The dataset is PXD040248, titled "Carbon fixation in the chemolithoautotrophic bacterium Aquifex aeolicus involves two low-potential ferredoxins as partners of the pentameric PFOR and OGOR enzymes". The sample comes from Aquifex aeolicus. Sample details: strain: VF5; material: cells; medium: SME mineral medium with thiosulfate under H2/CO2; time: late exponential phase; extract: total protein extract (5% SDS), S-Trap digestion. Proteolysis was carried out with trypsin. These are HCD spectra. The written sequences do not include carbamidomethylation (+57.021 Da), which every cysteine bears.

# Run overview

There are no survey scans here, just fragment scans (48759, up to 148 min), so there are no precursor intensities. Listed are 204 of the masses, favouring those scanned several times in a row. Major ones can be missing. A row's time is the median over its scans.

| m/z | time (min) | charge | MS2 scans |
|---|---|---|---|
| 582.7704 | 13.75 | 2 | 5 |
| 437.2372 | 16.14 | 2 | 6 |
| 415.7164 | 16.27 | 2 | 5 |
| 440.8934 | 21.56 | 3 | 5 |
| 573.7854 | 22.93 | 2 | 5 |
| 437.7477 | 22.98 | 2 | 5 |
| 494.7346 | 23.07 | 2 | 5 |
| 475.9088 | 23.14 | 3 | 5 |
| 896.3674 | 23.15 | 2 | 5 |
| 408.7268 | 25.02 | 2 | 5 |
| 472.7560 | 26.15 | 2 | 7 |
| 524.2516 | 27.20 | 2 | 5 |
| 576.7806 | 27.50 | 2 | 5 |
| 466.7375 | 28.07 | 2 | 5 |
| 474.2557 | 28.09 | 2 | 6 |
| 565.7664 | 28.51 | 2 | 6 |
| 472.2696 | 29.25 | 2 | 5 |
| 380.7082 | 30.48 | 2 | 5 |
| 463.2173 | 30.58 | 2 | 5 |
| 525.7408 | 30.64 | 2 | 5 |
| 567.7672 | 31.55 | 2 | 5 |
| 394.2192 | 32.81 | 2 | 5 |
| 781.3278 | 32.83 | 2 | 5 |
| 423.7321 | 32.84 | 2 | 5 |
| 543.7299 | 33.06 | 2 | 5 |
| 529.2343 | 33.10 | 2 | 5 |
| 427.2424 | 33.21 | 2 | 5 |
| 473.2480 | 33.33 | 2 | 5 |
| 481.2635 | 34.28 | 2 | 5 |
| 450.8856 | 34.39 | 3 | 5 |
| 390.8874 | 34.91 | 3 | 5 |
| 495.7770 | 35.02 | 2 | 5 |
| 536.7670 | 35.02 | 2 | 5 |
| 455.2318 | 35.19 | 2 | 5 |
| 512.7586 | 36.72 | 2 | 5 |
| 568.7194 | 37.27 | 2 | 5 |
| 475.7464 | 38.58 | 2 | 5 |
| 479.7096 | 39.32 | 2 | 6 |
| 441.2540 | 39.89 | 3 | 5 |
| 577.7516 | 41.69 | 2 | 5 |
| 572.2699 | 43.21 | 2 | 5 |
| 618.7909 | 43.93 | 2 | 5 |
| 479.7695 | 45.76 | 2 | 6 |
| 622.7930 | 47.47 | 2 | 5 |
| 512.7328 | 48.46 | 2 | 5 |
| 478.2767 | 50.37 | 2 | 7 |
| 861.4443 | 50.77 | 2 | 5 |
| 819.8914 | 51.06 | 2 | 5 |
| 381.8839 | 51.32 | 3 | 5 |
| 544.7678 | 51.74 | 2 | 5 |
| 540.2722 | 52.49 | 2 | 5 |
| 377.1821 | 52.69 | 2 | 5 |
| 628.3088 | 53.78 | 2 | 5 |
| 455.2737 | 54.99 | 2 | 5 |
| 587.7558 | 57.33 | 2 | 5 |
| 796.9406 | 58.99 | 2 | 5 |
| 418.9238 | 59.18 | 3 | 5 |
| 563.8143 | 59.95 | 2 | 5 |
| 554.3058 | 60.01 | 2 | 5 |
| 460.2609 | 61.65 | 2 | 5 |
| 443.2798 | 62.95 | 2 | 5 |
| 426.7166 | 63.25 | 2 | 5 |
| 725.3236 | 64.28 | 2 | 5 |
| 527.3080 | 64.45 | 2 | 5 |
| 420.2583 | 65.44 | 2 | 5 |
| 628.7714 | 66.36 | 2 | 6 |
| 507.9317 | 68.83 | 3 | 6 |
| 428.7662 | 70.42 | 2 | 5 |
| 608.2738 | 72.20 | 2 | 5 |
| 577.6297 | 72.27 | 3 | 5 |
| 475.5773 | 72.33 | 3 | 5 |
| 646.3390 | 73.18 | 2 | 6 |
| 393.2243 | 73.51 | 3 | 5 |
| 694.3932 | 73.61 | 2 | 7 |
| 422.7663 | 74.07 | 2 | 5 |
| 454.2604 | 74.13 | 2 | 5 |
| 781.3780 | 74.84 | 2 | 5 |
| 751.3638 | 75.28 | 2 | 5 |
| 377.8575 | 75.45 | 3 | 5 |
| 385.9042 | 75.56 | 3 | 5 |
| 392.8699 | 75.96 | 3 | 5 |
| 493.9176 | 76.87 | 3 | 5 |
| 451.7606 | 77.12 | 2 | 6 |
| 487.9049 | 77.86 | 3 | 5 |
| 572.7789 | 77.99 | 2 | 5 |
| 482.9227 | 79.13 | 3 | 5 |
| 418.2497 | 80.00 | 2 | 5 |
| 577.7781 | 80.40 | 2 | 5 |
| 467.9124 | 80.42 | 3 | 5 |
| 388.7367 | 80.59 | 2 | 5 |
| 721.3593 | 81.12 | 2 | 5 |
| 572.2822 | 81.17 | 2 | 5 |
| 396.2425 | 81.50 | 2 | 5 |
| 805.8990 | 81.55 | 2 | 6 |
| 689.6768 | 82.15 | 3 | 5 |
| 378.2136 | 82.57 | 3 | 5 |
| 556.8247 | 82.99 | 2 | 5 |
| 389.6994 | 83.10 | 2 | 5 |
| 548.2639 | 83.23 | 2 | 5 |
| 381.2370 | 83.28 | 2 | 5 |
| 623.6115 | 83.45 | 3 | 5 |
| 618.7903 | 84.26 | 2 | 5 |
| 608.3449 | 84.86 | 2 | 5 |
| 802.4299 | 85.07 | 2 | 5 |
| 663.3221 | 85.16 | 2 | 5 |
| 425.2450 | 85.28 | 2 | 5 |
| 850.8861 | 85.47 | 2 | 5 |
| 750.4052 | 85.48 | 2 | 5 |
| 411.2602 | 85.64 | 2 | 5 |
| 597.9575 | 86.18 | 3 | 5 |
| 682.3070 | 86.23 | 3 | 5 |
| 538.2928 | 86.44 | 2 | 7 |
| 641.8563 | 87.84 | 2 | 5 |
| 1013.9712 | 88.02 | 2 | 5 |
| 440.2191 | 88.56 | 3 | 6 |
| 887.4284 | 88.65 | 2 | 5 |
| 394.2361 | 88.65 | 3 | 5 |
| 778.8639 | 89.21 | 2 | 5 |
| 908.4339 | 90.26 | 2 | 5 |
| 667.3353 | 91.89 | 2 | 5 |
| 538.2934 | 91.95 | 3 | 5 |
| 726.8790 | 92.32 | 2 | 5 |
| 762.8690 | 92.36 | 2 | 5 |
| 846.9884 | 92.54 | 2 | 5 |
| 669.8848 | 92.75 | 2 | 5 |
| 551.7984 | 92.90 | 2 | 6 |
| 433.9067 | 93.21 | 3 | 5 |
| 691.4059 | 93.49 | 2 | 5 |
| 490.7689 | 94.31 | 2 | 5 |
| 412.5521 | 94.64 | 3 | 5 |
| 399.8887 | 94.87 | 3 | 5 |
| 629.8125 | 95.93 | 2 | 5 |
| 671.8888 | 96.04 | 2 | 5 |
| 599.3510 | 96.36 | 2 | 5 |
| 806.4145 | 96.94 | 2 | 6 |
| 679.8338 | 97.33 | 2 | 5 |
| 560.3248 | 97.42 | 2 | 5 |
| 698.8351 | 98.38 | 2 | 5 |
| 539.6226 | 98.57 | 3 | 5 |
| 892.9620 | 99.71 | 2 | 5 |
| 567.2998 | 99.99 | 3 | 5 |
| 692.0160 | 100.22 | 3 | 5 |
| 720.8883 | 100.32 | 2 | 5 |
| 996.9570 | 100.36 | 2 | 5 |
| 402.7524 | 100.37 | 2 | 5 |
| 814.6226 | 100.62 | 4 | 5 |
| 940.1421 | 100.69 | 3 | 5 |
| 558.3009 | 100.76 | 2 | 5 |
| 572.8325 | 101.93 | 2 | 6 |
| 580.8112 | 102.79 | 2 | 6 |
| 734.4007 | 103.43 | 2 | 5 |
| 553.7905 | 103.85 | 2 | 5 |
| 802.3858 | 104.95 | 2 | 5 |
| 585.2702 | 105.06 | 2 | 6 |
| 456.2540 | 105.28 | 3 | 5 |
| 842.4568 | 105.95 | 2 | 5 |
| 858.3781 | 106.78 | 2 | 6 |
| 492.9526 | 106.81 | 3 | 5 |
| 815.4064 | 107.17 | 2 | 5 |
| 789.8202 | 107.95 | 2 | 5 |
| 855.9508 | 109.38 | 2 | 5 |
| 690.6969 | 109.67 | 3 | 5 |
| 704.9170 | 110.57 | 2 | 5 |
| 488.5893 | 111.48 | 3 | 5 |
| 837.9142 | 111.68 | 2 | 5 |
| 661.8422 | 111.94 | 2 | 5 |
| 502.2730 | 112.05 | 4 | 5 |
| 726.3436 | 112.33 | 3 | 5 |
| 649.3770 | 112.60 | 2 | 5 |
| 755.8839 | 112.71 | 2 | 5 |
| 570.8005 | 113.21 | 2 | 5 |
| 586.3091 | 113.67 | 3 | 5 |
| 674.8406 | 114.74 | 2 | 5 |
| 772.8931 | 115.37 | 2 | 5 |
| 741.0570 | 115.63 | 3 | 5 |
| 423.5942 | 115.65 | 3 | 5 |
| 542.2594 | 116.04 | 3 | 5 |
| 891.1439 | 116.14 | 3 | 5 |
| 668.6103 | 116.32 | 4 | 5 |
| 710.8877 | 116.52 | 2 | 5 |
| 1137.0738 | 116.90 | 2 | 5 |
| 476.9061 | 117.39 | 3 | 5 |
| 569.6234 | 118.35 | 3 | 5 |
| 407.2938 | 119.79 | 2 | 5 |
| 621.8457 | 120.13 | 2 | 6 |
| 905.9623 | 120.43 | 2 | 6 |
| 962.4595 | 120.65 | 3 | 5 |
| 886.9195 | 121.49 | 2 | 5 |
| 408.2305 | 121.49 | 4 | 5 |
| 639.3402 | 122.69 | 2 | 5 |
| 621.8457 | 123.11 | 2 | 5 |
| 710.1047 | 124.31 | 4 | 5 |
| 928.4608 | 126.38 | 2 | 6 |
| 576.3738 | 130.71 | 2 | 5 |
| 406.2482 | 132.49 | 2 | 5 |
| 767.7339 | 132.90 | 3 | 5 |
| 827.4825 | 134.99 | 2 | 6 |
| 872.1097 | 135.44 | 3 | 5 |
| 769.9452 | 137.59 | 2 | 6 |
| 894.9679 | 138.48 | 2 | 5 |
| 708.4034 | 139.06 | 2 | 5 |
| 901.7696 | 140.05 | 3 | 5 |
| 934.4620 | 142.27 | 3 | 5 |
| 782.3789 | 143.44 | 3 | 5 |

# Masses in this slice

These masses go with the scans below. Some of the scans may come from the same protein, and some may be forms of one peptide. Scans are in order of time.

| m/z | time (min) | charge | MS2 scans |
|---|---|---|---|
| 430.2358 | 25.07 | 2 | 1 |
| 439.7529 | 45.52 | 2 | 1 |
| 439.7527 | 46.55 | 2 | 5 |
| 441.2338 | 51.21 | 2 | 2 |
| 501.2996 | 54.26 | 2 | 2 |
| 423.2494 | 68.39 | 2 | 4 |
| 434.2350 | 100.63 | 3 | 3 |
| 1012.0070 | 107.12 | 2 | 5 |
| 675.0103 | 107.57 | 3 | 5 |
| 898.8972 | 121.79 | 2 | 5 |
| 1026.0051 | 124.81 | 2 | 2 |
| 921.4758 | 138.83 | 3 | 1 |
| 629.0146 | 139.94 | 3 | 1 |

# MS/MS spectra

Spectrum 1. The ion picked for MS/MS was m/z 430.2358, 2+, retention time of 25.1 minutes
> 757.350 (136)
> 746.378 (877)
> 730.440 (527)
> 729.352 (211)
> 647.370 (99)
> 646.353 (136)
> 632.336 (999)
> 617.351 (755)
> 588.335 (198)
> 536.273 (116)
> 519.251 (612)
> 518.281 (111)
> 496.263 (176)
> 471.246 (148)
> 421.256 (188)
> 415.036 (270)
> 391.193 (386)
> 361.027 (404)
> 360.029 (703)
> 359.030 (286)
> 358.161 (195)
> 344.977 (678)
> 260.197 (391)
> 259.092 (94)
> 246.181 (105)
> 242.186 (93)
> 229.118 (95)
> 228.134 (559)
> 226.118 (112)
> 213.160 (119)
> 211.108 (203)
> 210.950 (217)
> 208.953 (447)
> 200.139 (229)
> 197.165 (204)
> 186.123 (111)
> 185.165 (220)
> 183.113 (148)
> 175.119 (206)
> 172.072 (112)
Assigned peaks: 175.119: y_1 | 200.139: a_2 | 211.108: b_2-17 | 228.134: b_2 | 391.193: y_3 | 519.251: y_4 | 632.336: y_5 | 729.352: y_6-17 | 746.378: y_6
Peptide: INIQSER, 99%

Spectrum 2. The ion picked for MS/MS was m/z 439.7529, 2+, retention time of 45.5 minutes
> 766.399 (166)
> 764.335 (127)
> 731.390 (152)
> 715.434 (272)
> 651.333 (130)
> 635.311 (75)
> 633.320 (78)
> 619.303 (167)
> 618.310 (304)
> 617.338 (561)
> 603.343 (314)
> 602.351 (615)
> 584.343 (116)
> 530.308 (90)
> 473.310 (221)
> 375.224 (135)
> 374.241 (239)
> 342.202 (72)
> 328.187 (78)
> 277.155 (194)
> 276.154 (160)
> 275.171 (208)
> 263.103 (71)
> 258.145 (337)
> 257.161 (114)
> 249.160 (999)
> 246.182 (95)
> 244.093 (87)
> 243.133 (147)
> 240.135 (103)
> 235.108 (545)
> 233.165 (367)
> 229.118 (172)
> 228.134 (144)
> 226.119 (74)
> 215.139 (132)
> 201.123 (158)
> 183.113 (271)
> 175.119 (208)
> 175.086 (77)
Assigned peaks: 249.160: a_2 | 257.161: y_2-18 | 258.145: y_2-17 | 275.171: y_2 | 277.155: b_2 | 328.187: int. EVV | 342.202: int. LEV | 374.241: y_3 | 473.310: y_4 | 584.343: y_5-18 | 602.351: y_5 | 715.434: y_6
Peptide: YLEVVQK, 99%

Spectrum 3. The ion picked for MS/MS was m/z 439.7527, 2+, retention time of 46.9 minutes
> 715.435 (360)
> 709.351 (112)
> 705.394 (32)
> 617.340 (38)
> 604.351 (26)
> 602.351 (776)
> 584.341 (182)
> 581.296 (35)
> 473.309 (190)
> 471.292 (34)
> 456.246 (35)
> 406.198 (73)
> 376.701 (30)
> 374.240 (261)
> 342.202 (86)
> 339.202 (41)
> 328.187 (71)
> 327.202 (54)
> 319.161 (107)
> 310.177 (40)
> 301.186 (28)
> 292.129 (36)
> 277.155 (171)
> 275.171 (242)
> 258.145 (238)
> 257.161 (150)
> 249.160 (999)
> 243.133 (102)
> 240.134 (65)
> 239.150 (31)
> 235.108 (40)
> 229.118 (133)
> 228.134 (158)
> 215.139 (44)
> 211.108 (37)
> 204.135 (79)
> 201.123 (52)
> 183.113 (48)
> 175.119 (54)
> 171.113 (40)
The same precursor as scan 2. The peaks in common include that scan's b_2, y_2, y_3, y_4, y_5 and y_6.
Assigned peaks: 201.123: int. EV-28 | 211.108: int. EV-18 | 215.139: int. LE-28 | 228.134: int. VQ | 229.118: int. EV | 243.133: int. LE | 249.160: a_2 | 257.161: y_2-18 | 258.145: y_2-17 | 275.171: y_2 | 277.155: b_2 | 310.177: int. EVV-18 | 327.202: int. VVQ | 328.187: int. EVV | 342.202: int. LEV | 374.240: y_3 | 406.198: b_3 | 456.246: int. EVVQ | 473.309: y_4 | 584.341: y_5-18 | 602.351: y_5 | 715.435: y_6
Peptide: YLEVVQK, 99%

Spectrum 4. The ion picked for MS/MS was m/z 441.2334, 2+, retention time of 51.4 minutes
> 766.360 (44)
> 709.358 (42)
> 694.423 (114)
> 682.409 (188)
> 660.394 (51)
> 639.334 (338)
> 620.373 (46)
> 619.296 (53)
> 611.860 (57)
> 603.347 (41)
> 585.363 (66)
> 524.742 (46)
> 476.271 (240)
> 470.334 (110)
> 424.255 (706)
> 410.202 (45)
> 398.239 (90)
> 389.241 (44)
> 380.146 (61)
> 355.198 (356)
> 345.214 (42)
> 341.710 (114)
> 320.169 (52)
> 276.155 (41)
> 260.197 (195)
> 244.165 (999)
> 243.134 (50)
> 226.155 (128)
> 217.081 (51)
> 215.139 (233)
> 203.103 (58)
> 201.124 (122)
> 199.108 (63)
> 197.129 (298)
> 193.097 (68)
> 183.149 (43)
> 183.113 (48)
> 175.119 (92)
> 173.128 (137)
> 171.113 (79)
Assigned peaks: 215.139: a_2 | 243.134: b_2 | 260.197: y_2 | 320.169: y_5^2 | 380.146: int. YSE | 389.241: y_3 | 476.271: y_4 | 639.334: y_5
Peptide: EIYSELK, 70%

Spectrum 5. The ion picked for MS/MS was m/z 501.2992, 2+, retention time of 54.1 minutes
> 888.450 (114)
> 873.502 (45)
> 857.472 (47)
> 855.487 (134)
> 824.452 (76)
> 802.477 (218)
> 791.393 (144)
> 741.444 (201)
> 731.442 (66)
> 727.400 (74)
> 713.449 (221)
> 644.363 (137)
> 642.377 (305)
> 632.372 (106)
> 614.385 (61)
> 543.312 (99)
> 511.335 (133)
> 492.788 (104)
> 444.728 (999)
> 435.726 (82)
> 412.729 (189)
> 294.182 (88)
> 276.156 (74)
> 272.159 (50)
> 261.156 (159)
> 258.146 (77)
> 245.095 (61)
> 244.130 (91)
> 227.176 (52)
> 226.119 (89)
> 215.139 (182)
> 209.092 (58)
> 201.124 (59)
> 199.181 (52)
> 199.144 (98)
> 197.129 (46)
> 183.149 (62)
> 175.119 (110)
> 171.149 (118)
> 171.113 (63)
Assigned peaks: 244.130: y_2-17 | 261.156: y_2 | 492.788: p-17^2 | 511.335: b_5 | 614.385: a_6 | 642.377: b_6 | 713.449: a_7 | 741.444: b_7 | 855.487: b_8
Peptide: RGLIAMVNK, 99%
Looks chimeric with: IPM[Oxidation]TPEGLK [z=2] - 543.312: y_5 | 644.363: y_6 | 791.393: y_7 | 888.450: y_8

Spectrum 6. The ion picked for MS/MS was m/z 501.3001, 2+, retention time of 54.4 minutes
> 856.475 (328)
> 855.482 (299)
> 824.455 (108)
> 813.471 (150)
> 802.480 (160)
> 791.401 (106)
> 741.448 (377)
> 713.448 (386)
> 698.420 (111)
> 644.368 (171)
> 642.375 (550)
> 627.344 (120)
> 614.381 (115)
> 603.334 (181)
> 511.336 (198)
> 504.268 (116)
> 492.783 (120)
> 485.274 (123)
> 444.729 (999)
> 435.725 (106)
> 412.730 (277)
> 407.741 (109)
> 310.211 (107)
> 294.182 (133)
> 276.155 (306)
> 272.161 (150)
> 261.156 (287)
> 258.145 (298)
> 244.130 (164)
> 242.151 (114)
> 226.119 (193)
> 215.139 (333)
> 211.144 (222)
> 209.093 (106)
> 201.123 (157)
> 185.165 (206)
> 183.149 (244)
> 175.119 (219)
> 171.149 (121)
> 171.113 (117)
Same precursor as scan 5 and at about the same time. The peaks in common include that scan's b_5, b_6, b_7, b_8 and y_2.
Assigned peaks: 244.130: y_2-17 | 261.156: y_2 | 492.783: p-17^2 | 511.336: b_5 | 614.381: a_6 | 642.375: b_6 | 713.448: a_7 | 741.448: b_7 | 855.482: b_8
Peptide: RGLIAMVNK, 95%

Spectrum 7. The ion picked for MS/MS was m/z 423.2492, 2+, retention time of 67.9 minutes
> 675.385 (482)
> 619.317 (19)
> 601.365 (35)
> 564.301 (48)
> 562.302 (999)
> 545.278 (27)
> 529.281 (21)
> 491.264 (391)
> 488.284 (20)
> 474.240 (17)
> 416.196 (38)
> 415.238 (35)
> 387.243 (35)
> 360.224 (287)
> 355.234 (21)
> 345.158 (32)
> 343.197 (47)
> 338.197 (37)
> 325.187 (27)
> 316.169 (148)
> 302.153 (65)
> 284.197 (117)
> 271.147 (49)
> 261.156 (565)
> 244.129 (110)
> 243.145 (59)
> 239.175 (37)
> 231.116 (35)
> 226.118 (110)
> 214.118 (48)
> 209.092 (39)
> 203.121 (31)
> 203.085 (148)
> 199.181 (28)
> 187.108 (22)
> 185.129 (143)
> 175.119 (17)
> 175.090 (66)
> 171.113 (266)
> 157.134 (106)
Assigned peaks: 157.134: int. IA-28 | 171.113: b_2 | 175.090: int. AM-28 | 185.129: int. IA | 203.085: int. AM | 203.121: int. MV-28 | 214.118: int. VN | 231.116: int. MV | 243.145: y_2-18 | 244.129: y_2-17 | 261.156: y_2 | 284.197: b_3 | 302.153: int. AMV | 316.169: int. IAM | 338.197: y_6^2 | 343.197: y_3-17 | 345.158: int. MVN | 355.234: b_4 | 360.224: y_3 | 415.238: int. IAMV | 416.196: int. AMVN | 474.240: y_4-17 | 491.264: y_4 | 545.278: y_5-17 | 562.302: y_5 | 675.385: y_6
Peptide: GLIAMVNK, 99%

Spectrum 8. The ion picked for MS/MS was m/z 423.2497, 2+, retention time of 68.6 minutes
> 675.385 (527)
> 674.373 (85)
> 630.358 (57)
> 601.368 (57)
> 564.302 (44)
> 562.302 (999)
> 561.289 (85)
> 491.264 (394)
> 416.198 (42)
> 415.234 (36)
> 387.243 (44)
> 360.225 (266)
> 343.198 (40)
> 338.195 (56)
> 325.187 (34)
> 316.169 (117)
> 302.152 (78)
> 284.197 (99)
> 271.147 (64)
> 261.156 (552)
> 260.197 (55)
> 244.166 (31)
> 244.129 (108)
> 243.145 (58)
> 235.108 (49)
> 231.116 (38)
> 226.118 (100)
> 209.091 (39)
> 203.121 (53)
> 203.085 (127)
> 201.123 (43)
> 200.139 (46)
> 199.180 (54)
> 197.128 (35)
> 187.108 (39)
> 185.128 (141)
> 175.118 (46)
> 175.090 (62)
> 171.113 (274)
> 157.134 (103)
Same precursor as scan 7. The peaks in common include that scan's b_2, b_3, y_2, y_3, y_4, y_5, y_6 and y_6^2.
Assigned peaks: 157.134: int. IA-28 | 171.113: b_2 | 175.090: int. AM-28 | 185.128: int. IA | 203.085: int. AM | 203.121: int. MV-28 | 231.116: int. MV | 243.145: y_2-18 | 244.129: y_2-17 | 261.156: y_2 | 284.197: b_3 | 302.152: int. AMV | 316.169: int. IAM | 338.195: y_6^2 | 343.198: y_3-17 | 360.225: y_3 | 415.234: int. IAMV | 416.198: int. AMVN | 491.264: y_4 | 562.302: y_5 | 675.385: y_6
Peptide: GLIAMVNK, 99%

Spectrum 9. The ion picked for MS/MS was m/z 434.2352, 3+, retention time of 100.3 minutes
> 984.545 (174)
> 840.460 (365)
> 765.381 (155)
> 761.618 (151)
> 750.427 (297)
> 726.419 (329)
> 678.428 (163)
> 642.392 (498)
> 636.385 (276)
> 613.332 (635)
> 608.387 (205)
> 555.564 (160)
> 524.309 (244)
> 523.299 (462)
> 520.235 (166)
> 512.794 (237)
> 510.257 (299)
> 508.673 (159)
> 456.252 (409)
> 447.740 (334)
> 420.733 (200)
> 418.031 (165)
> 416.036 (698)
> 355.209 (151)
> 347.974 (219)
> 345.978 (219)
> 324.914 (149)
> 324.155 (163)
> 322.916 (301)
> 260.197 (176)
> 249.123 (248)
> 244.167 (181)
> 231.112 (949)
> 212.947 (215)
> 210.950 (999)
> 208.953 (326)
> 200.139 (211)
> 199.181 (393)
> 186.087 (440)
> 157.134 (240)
Assigned peaks: 249.123: a_2 | 260.197: y_2 | 420.733: y_7^2 | 447.740: y_8-17^2 | 456.252: y_8^2 | 512.794: y_9^2 | 613.332: y_5 | 726.419: y_6 | 840.460: y_7
Peptide: EFLANLSHELK, 99%

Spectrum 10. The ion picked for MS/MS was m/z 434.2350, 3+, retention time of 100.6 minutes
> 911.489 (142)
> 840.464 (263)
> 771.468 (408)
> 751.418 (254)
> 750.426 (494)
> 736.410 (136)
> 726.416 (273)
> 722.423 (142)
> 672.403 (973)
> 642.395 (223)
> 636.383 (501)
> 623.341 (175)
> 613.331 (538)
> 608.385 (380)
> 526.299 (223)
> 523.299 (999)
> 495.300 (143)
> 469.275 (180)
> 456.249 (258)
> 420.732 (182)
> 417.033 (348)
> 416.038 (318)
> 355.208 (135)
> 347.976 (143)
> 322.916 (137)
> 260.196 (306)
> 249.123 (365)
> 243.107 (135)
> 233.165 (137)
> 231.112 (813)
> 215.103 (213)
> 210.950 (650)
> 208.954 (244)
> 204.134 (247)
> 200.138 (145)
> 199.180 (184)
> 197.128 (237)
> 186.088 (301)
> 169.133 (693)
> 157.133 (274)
Same precursor as scan 9 and at about the same time. Recurring here: scan 9's y_2, y_5, y_6, y_7, y_7^2 and y_8^2.
Assigned peaks: 249.123: a_2 | 260.196: y_2 | 420.732: y_7^2 | 456.249: y_8^2 | 526.299: y_4 | 613.331: y_5 | 726.416: y_6 | 840.464: y_7 | 911.489: y_8
Peptide: EFLANLSHELK, 99%

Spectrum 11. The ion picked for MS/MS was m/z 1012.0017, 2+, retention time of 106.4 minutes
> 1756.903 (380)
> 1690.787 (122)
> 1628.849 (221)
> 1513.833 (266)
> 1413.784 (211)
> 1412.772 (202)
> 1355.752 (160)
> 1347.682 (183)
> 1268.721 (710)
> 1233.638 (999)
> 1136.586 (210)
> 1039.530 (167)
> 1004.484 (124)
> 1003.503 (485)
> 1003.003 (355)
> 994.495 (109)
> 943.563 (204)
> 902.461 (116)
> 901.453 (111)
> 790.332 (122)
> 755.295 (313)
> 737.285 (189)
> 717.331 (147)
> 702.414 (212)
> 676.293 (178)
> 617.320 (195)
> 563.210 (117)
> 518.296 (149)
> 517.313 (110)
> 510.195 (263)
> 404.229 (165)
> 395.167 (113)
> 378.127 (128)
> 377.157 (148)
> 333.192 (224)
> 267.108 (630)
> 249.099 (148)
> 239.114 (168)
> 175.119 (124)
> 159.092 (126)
Assigned peaks: 175.119: y_1 | 239.114: a_2 | 249.099: b_2-18 | 267.108: b_2 | 377.157: b_3-18 | 395.167: b_3 | 510.195: b_4 | 518.296: y_4 | 702.414: y_6 | 737.285: b_7-18 | 755.295: b_7 | 943.563: y_8 | 1003.003: p-18^2 | 1003.503: p-17^2 | 1268.721: y_11 | 1355.752: y_12 | 1412.772: y_13 | 1413.784: y_13 iso1 | 1513.833: y_14 | 1628.849: y_15 | 1756.903: y_16
Peptide: HEQDTGSPEVQIAILTER, 90%

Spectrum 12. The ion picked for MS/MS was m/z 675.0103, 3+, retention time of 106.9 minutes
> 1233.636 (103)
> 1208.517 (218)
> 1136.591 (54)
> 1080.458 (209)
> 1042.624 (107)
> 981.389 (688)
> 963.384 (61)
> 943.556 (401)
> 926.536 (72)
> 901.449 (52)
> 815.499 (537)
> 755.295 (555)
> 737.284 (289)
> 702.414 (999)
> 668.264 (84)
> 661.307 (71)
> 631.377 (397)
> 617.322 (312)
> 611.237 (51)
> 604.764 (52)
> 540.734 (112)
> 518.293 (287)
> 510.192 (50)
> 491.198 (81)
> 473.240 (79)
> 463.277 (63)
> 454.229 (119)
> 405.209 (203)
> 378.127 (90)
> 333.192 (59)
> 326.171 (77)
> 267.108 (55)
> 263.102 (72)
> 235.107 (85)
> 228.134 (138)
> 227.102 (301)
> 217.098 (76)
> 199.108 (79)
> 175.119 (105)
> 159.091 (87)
Same neutral mass as scan 11, at another charge and at about the same time. Shared peaks include scan 11's b_2, b_4, b_7, y_1, y_4, y_6 and y_8.
Assigned peaks: 175.119: y_1 | 199.108: int. PE-28 | 227.102: int. PE | 228.134: int. VQ | 267.108: b_2 | 326.171: int. PEV | 405.209: y_3 | 454.229: int. PEVQ | 463.277: y_8-18^2 | 491.198: b_9^2 | 510.192: b_4 | 518.293: y_4 | 540.734: b_10^2 | 604.764: b_11^2 | 611.237: b_5 | 631.377: y_5 | 661.307: b_12^2 | 668.264: b_6 | 702.414: y_6 | 737.284: b_7-18 | 755.295: b_7 | 815.499: y_7 | 926.536: y_8-17 | 943.556: y_8 | 963.384: b_9-18 | 981.389: b_9 | 1042.624: y_9 | 1080.458: b_10 | 1208.517: b_11
Peptide: HEQDTGSPEVQIAILTER, 99%

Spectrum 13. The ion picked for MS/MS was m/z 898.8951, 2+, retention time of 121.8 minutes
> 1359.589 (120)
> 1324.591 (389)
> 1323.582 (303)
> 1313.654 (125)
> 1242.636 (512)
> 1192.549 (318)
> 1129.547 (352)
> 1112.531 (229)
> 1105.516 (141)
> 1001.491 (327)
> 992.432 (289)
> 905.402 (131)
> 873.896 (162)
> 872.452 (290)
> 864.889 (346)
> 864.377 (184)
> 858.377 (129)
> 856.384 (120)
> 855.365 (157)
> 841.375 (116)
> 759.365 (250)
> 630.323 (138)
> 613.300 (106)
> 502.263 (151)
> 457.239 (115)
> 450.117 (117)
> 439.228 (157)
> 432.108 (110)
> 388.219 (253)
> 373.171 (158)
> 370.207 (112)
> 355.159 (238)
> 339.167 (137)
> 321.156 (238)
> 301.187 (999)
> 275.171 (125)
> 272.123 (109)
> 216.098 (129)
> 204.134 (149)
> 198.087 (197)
Assigned peaks: no ion series assigned
Peptide: no reliable match

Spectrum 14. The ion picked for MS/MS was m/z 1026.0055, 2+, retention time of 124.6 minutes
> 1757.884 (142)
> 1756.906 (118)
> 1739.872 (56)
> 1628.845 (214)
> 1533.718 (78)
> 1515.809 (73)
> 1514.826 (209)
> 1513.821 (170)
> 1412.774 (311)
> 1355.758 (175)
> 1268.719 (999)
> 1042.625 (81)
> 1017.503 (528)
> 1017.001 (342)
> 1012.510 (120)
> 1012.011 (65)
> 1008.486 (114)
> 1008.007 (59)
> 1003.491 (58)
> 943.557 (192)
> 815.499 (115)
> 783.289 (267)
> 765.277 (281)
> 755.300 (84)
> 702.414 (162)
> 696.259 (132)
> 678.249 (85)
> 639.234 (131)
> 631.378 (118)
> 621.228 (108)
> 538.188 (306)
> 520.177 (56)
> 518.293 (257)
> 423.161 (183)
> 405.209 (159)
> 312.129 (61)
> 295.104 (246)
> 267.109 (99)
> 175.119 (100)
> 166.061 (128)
Against scan 12, this peptide measures about 27.99 Da heavier. Recurring here: scan 12's y_1, y_3, y_4, y_5, y_6, y_7, y_8 and y_9. Moved by the same mass: that scan's b_2 to 295.104, b_4 to 538.188, b_5 to 639.234, b_6 to 696.259, b_7 to 783.289.
Assigned peaks: 166.061: b_1 | 175.119: y_1 | 267.109: a_2 | 295.104: b_2 | 405.209: y_3 | 423.161: b_3 | 518.293: y_4 | 520.177: b_4-18 | 538.188: b_4 | 621.228: b_5-18 | 631.378: y_5 | 639.234: b_5 | 678.249: b_6-18 | 696.259: b_6 | 702.414: y_6 | 755.300: a_7 | 765.277: b_7-18 | 783.289: b_7 | 815.499: y_7 | 943.557: y_8 | 1017.001: p-18^2 | 1017.503: p-18^2 iso1 | 1042.625: y_9 | 1268.719: y_11 | 1355.758: y_12 | 1412.774: y_13 | 1513.821: y_14 | 1514.826: y_14 iso1 | 1533.718: b_14 | 1628.845: y_15 | 1739.872: y_16-17 | 1756.906: y_16
Peptide: [Formyl]-HEQDTGSPEVQIAILTER, 90%

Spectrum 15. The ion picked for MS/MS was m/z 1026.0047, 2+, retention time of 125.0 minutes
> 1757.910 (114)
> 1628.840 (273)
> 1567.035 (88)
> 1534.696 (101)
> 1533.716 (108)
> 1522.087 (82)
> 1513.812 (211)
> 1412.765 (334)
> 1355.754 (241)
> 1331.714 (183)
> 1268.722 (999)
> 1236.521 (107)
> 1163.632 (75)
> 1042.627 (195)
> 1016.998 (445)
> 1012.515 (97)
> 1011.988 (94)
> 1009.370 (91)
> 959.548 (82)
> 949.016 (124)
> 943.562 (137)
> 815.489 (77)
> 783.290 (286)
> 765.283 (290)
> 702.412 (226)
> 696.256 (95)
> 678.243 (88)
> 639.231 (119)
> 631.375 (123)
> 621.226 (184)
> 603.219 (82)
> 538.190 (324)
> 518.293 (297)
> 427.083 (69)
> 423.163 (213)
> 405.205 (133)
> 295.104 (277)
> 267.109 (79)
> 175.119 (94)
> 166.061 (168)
Same precursor as scan 14 and at about the same time. The peaks in common include scan 14's y_7, y_8, y_9, y_11, y_12, y_13, y_14 and y_15.
Assigned peaks: 166.061: b_1 | 175.119: y_1 | 267.109: a_2 | 295.104: b_2 | 405.205: y_3 | 423.163: b_3 | 518.293: y_4 | 538.190: b_4 | 621.226: b_5-18 | 631.375: y_5 | 639.231: b_5 | 678.243: b_6-18 | 696.256: b_6 | 702.412: y_6 | 765.283: b_7-18 | 783.290: b_7 | 815.489: y_7 | 943.562: y_8 | 1009.370: b_9 | 1016.998: p-18^2 | 1042.627: y_9 | 1236.521: b_11 | 1268.722: y_11 | 1355.754: y_12 | 1412.765: y_13 | 1513.812: y_14 | 1533.716: b_14 | 1628.840: y_15
Peptide: [Formyl]-HEQDTGSPEVQIAILTER, 90%

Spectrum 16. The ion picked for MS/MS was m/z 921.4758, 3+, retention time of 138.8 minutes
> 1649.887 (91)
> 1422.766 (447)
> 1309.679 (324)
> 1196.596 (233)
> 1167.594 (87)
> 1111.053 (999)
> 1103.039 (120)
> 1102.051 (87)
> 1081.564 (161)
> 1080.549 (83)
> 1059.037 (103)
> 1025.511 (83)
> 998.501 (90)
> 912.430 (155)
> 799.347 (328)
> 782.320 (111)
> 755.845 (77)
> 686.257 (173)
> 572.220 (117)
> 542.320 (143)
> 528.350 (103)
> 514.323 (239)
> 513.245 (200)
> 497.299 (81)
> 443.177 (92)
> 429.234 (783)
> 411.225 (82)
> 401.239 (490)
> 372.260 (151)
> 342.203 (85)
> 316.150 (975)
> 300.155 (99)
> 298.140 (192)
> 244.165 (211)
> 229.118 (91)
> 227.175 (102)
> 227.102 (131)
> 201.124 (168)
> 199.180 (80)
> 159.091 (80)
Assigned peaks: 199.180: int. LI-28 | 201.124: b_2 | 227.102: int. PE | 227.175: int. LI | 229.118: int. DL | 244.165: y_2 | 298.140: b_3-18 | 316.150: b_3 | 342.203: int. DLI | 372.260: y_3 | 401.239: a_4 | 411.225: b_4-18 | 429.234: b_4 | 443.177: int. PESE | 514.323: a_5 | 528.350: y_5 | 542.320: b_5 | 572.220: int. PESEE | 686.257: int. PESEEN | 1081.564: y_9 | 1102.051: y_19-18^2 | 1111.053: y_19^2 | 1167.594: y_20^2 | 1196.596: y_10 | 1309.679: y_11 | 1422.766: y_12 | 1649.887: y_14
Peptide: LSDLIPESEENIILDNFYEGVKPK, 99%

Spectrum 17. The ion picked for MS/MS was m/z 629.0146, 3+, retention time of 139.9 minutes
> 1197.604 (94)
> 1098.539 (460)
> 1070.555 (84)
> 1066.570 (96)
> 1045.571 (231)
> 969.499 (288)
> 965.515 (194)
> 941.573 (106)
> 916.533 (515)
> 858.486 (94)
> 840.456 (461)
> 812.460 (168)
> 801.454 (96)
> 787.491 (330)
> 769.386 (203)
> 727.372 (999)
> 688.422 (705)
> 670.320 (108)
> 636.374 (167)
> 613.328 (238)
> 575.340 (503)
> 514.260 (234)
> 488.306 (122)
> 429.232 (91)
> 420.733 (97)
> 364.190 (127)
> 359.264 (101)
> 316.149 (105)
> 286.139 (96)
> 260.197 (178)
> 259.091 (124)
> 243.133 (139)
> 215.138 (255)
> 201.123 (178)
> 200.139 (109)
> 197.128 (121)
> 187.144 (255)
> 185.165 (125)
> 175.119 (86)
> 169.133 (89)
Assigned peaks: 201.123: int. LS | 215.138: int. LE-28 | 243.133: int. LE | 259.091: int. EE | 260.197: y_2 | 316.149: int. SEV | 359.264: y_3 | 364.190: b_6^2 | 420.733: b_7^2 | 429.232: int. EVLS | 488.306: y_4 | 514.260: b_4 | 575.340: y_5 | 613.328: b_5 | 688.422: y_6 | 727.372: b_6 | 787.491: y_7 | 812.460: a_7 | 840.456: b_7 | 916.533: y_8 | 969.499: b_8 | 1045.571: y_9 | 1098.539: b_9 | 1197.604: b_10
Peptide: VREEVNLEEVLSEVLK, 99%

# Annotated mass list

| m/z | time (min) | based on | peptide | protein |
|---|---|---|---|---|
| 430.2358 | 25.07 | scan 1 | INIQSER | hksP2 |
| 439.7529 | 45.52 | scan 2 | YLEVVQK | rpsO |
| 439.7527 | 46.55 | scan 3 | YLEVVQK | rpsO |
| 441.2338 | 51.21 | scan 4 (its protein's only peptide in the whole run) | EIYSELK (uncertain) | aq_376, if the peptide is right (rests on one peptide) |
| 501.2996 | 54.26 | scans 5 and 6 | RGLIAMVNK | rpsO |
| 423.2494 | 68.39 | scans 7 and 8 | GLIAMVNK | rpsO |
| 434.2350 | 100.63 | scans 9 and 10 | EFLANLSHELK | hksP2 |
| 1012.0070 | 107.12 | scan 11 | HEQDTGSPEVQIAILTER | rpsO |
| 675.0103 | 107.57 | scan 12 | HEQDTGSPEVQIAILTER | rpsO |
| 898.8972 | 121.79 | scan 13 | unassigned | - |
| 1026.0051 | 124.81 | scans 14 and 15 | [Formyl]-HEQDTGSPEVQIAILTER | rpsO |
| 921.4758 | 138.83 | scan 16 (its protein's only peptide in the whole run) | LSDLIPESEENIILDNFYEGVKPK | rsmE (rests on one peptide) |
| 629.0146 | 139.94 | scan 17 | VREEVNLEEVLSEVLK | hksP2 |

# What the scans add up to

- Scans 1, 9, 10 and 17: 3 peptides of histidine kinase (hksP2, O66656). These scans cover residues 99-109, 164-179 and 290-296 of its 310 residues.
- Scans 2, 3, 5, 6, 7, 8, 11, 12, 14 and 15: 4 peptides of Small ribosomal subunit protein uS15 (rpsO, O66594). These scans cover residues 18-35, 54-62 and 78-84 of its 90 residues.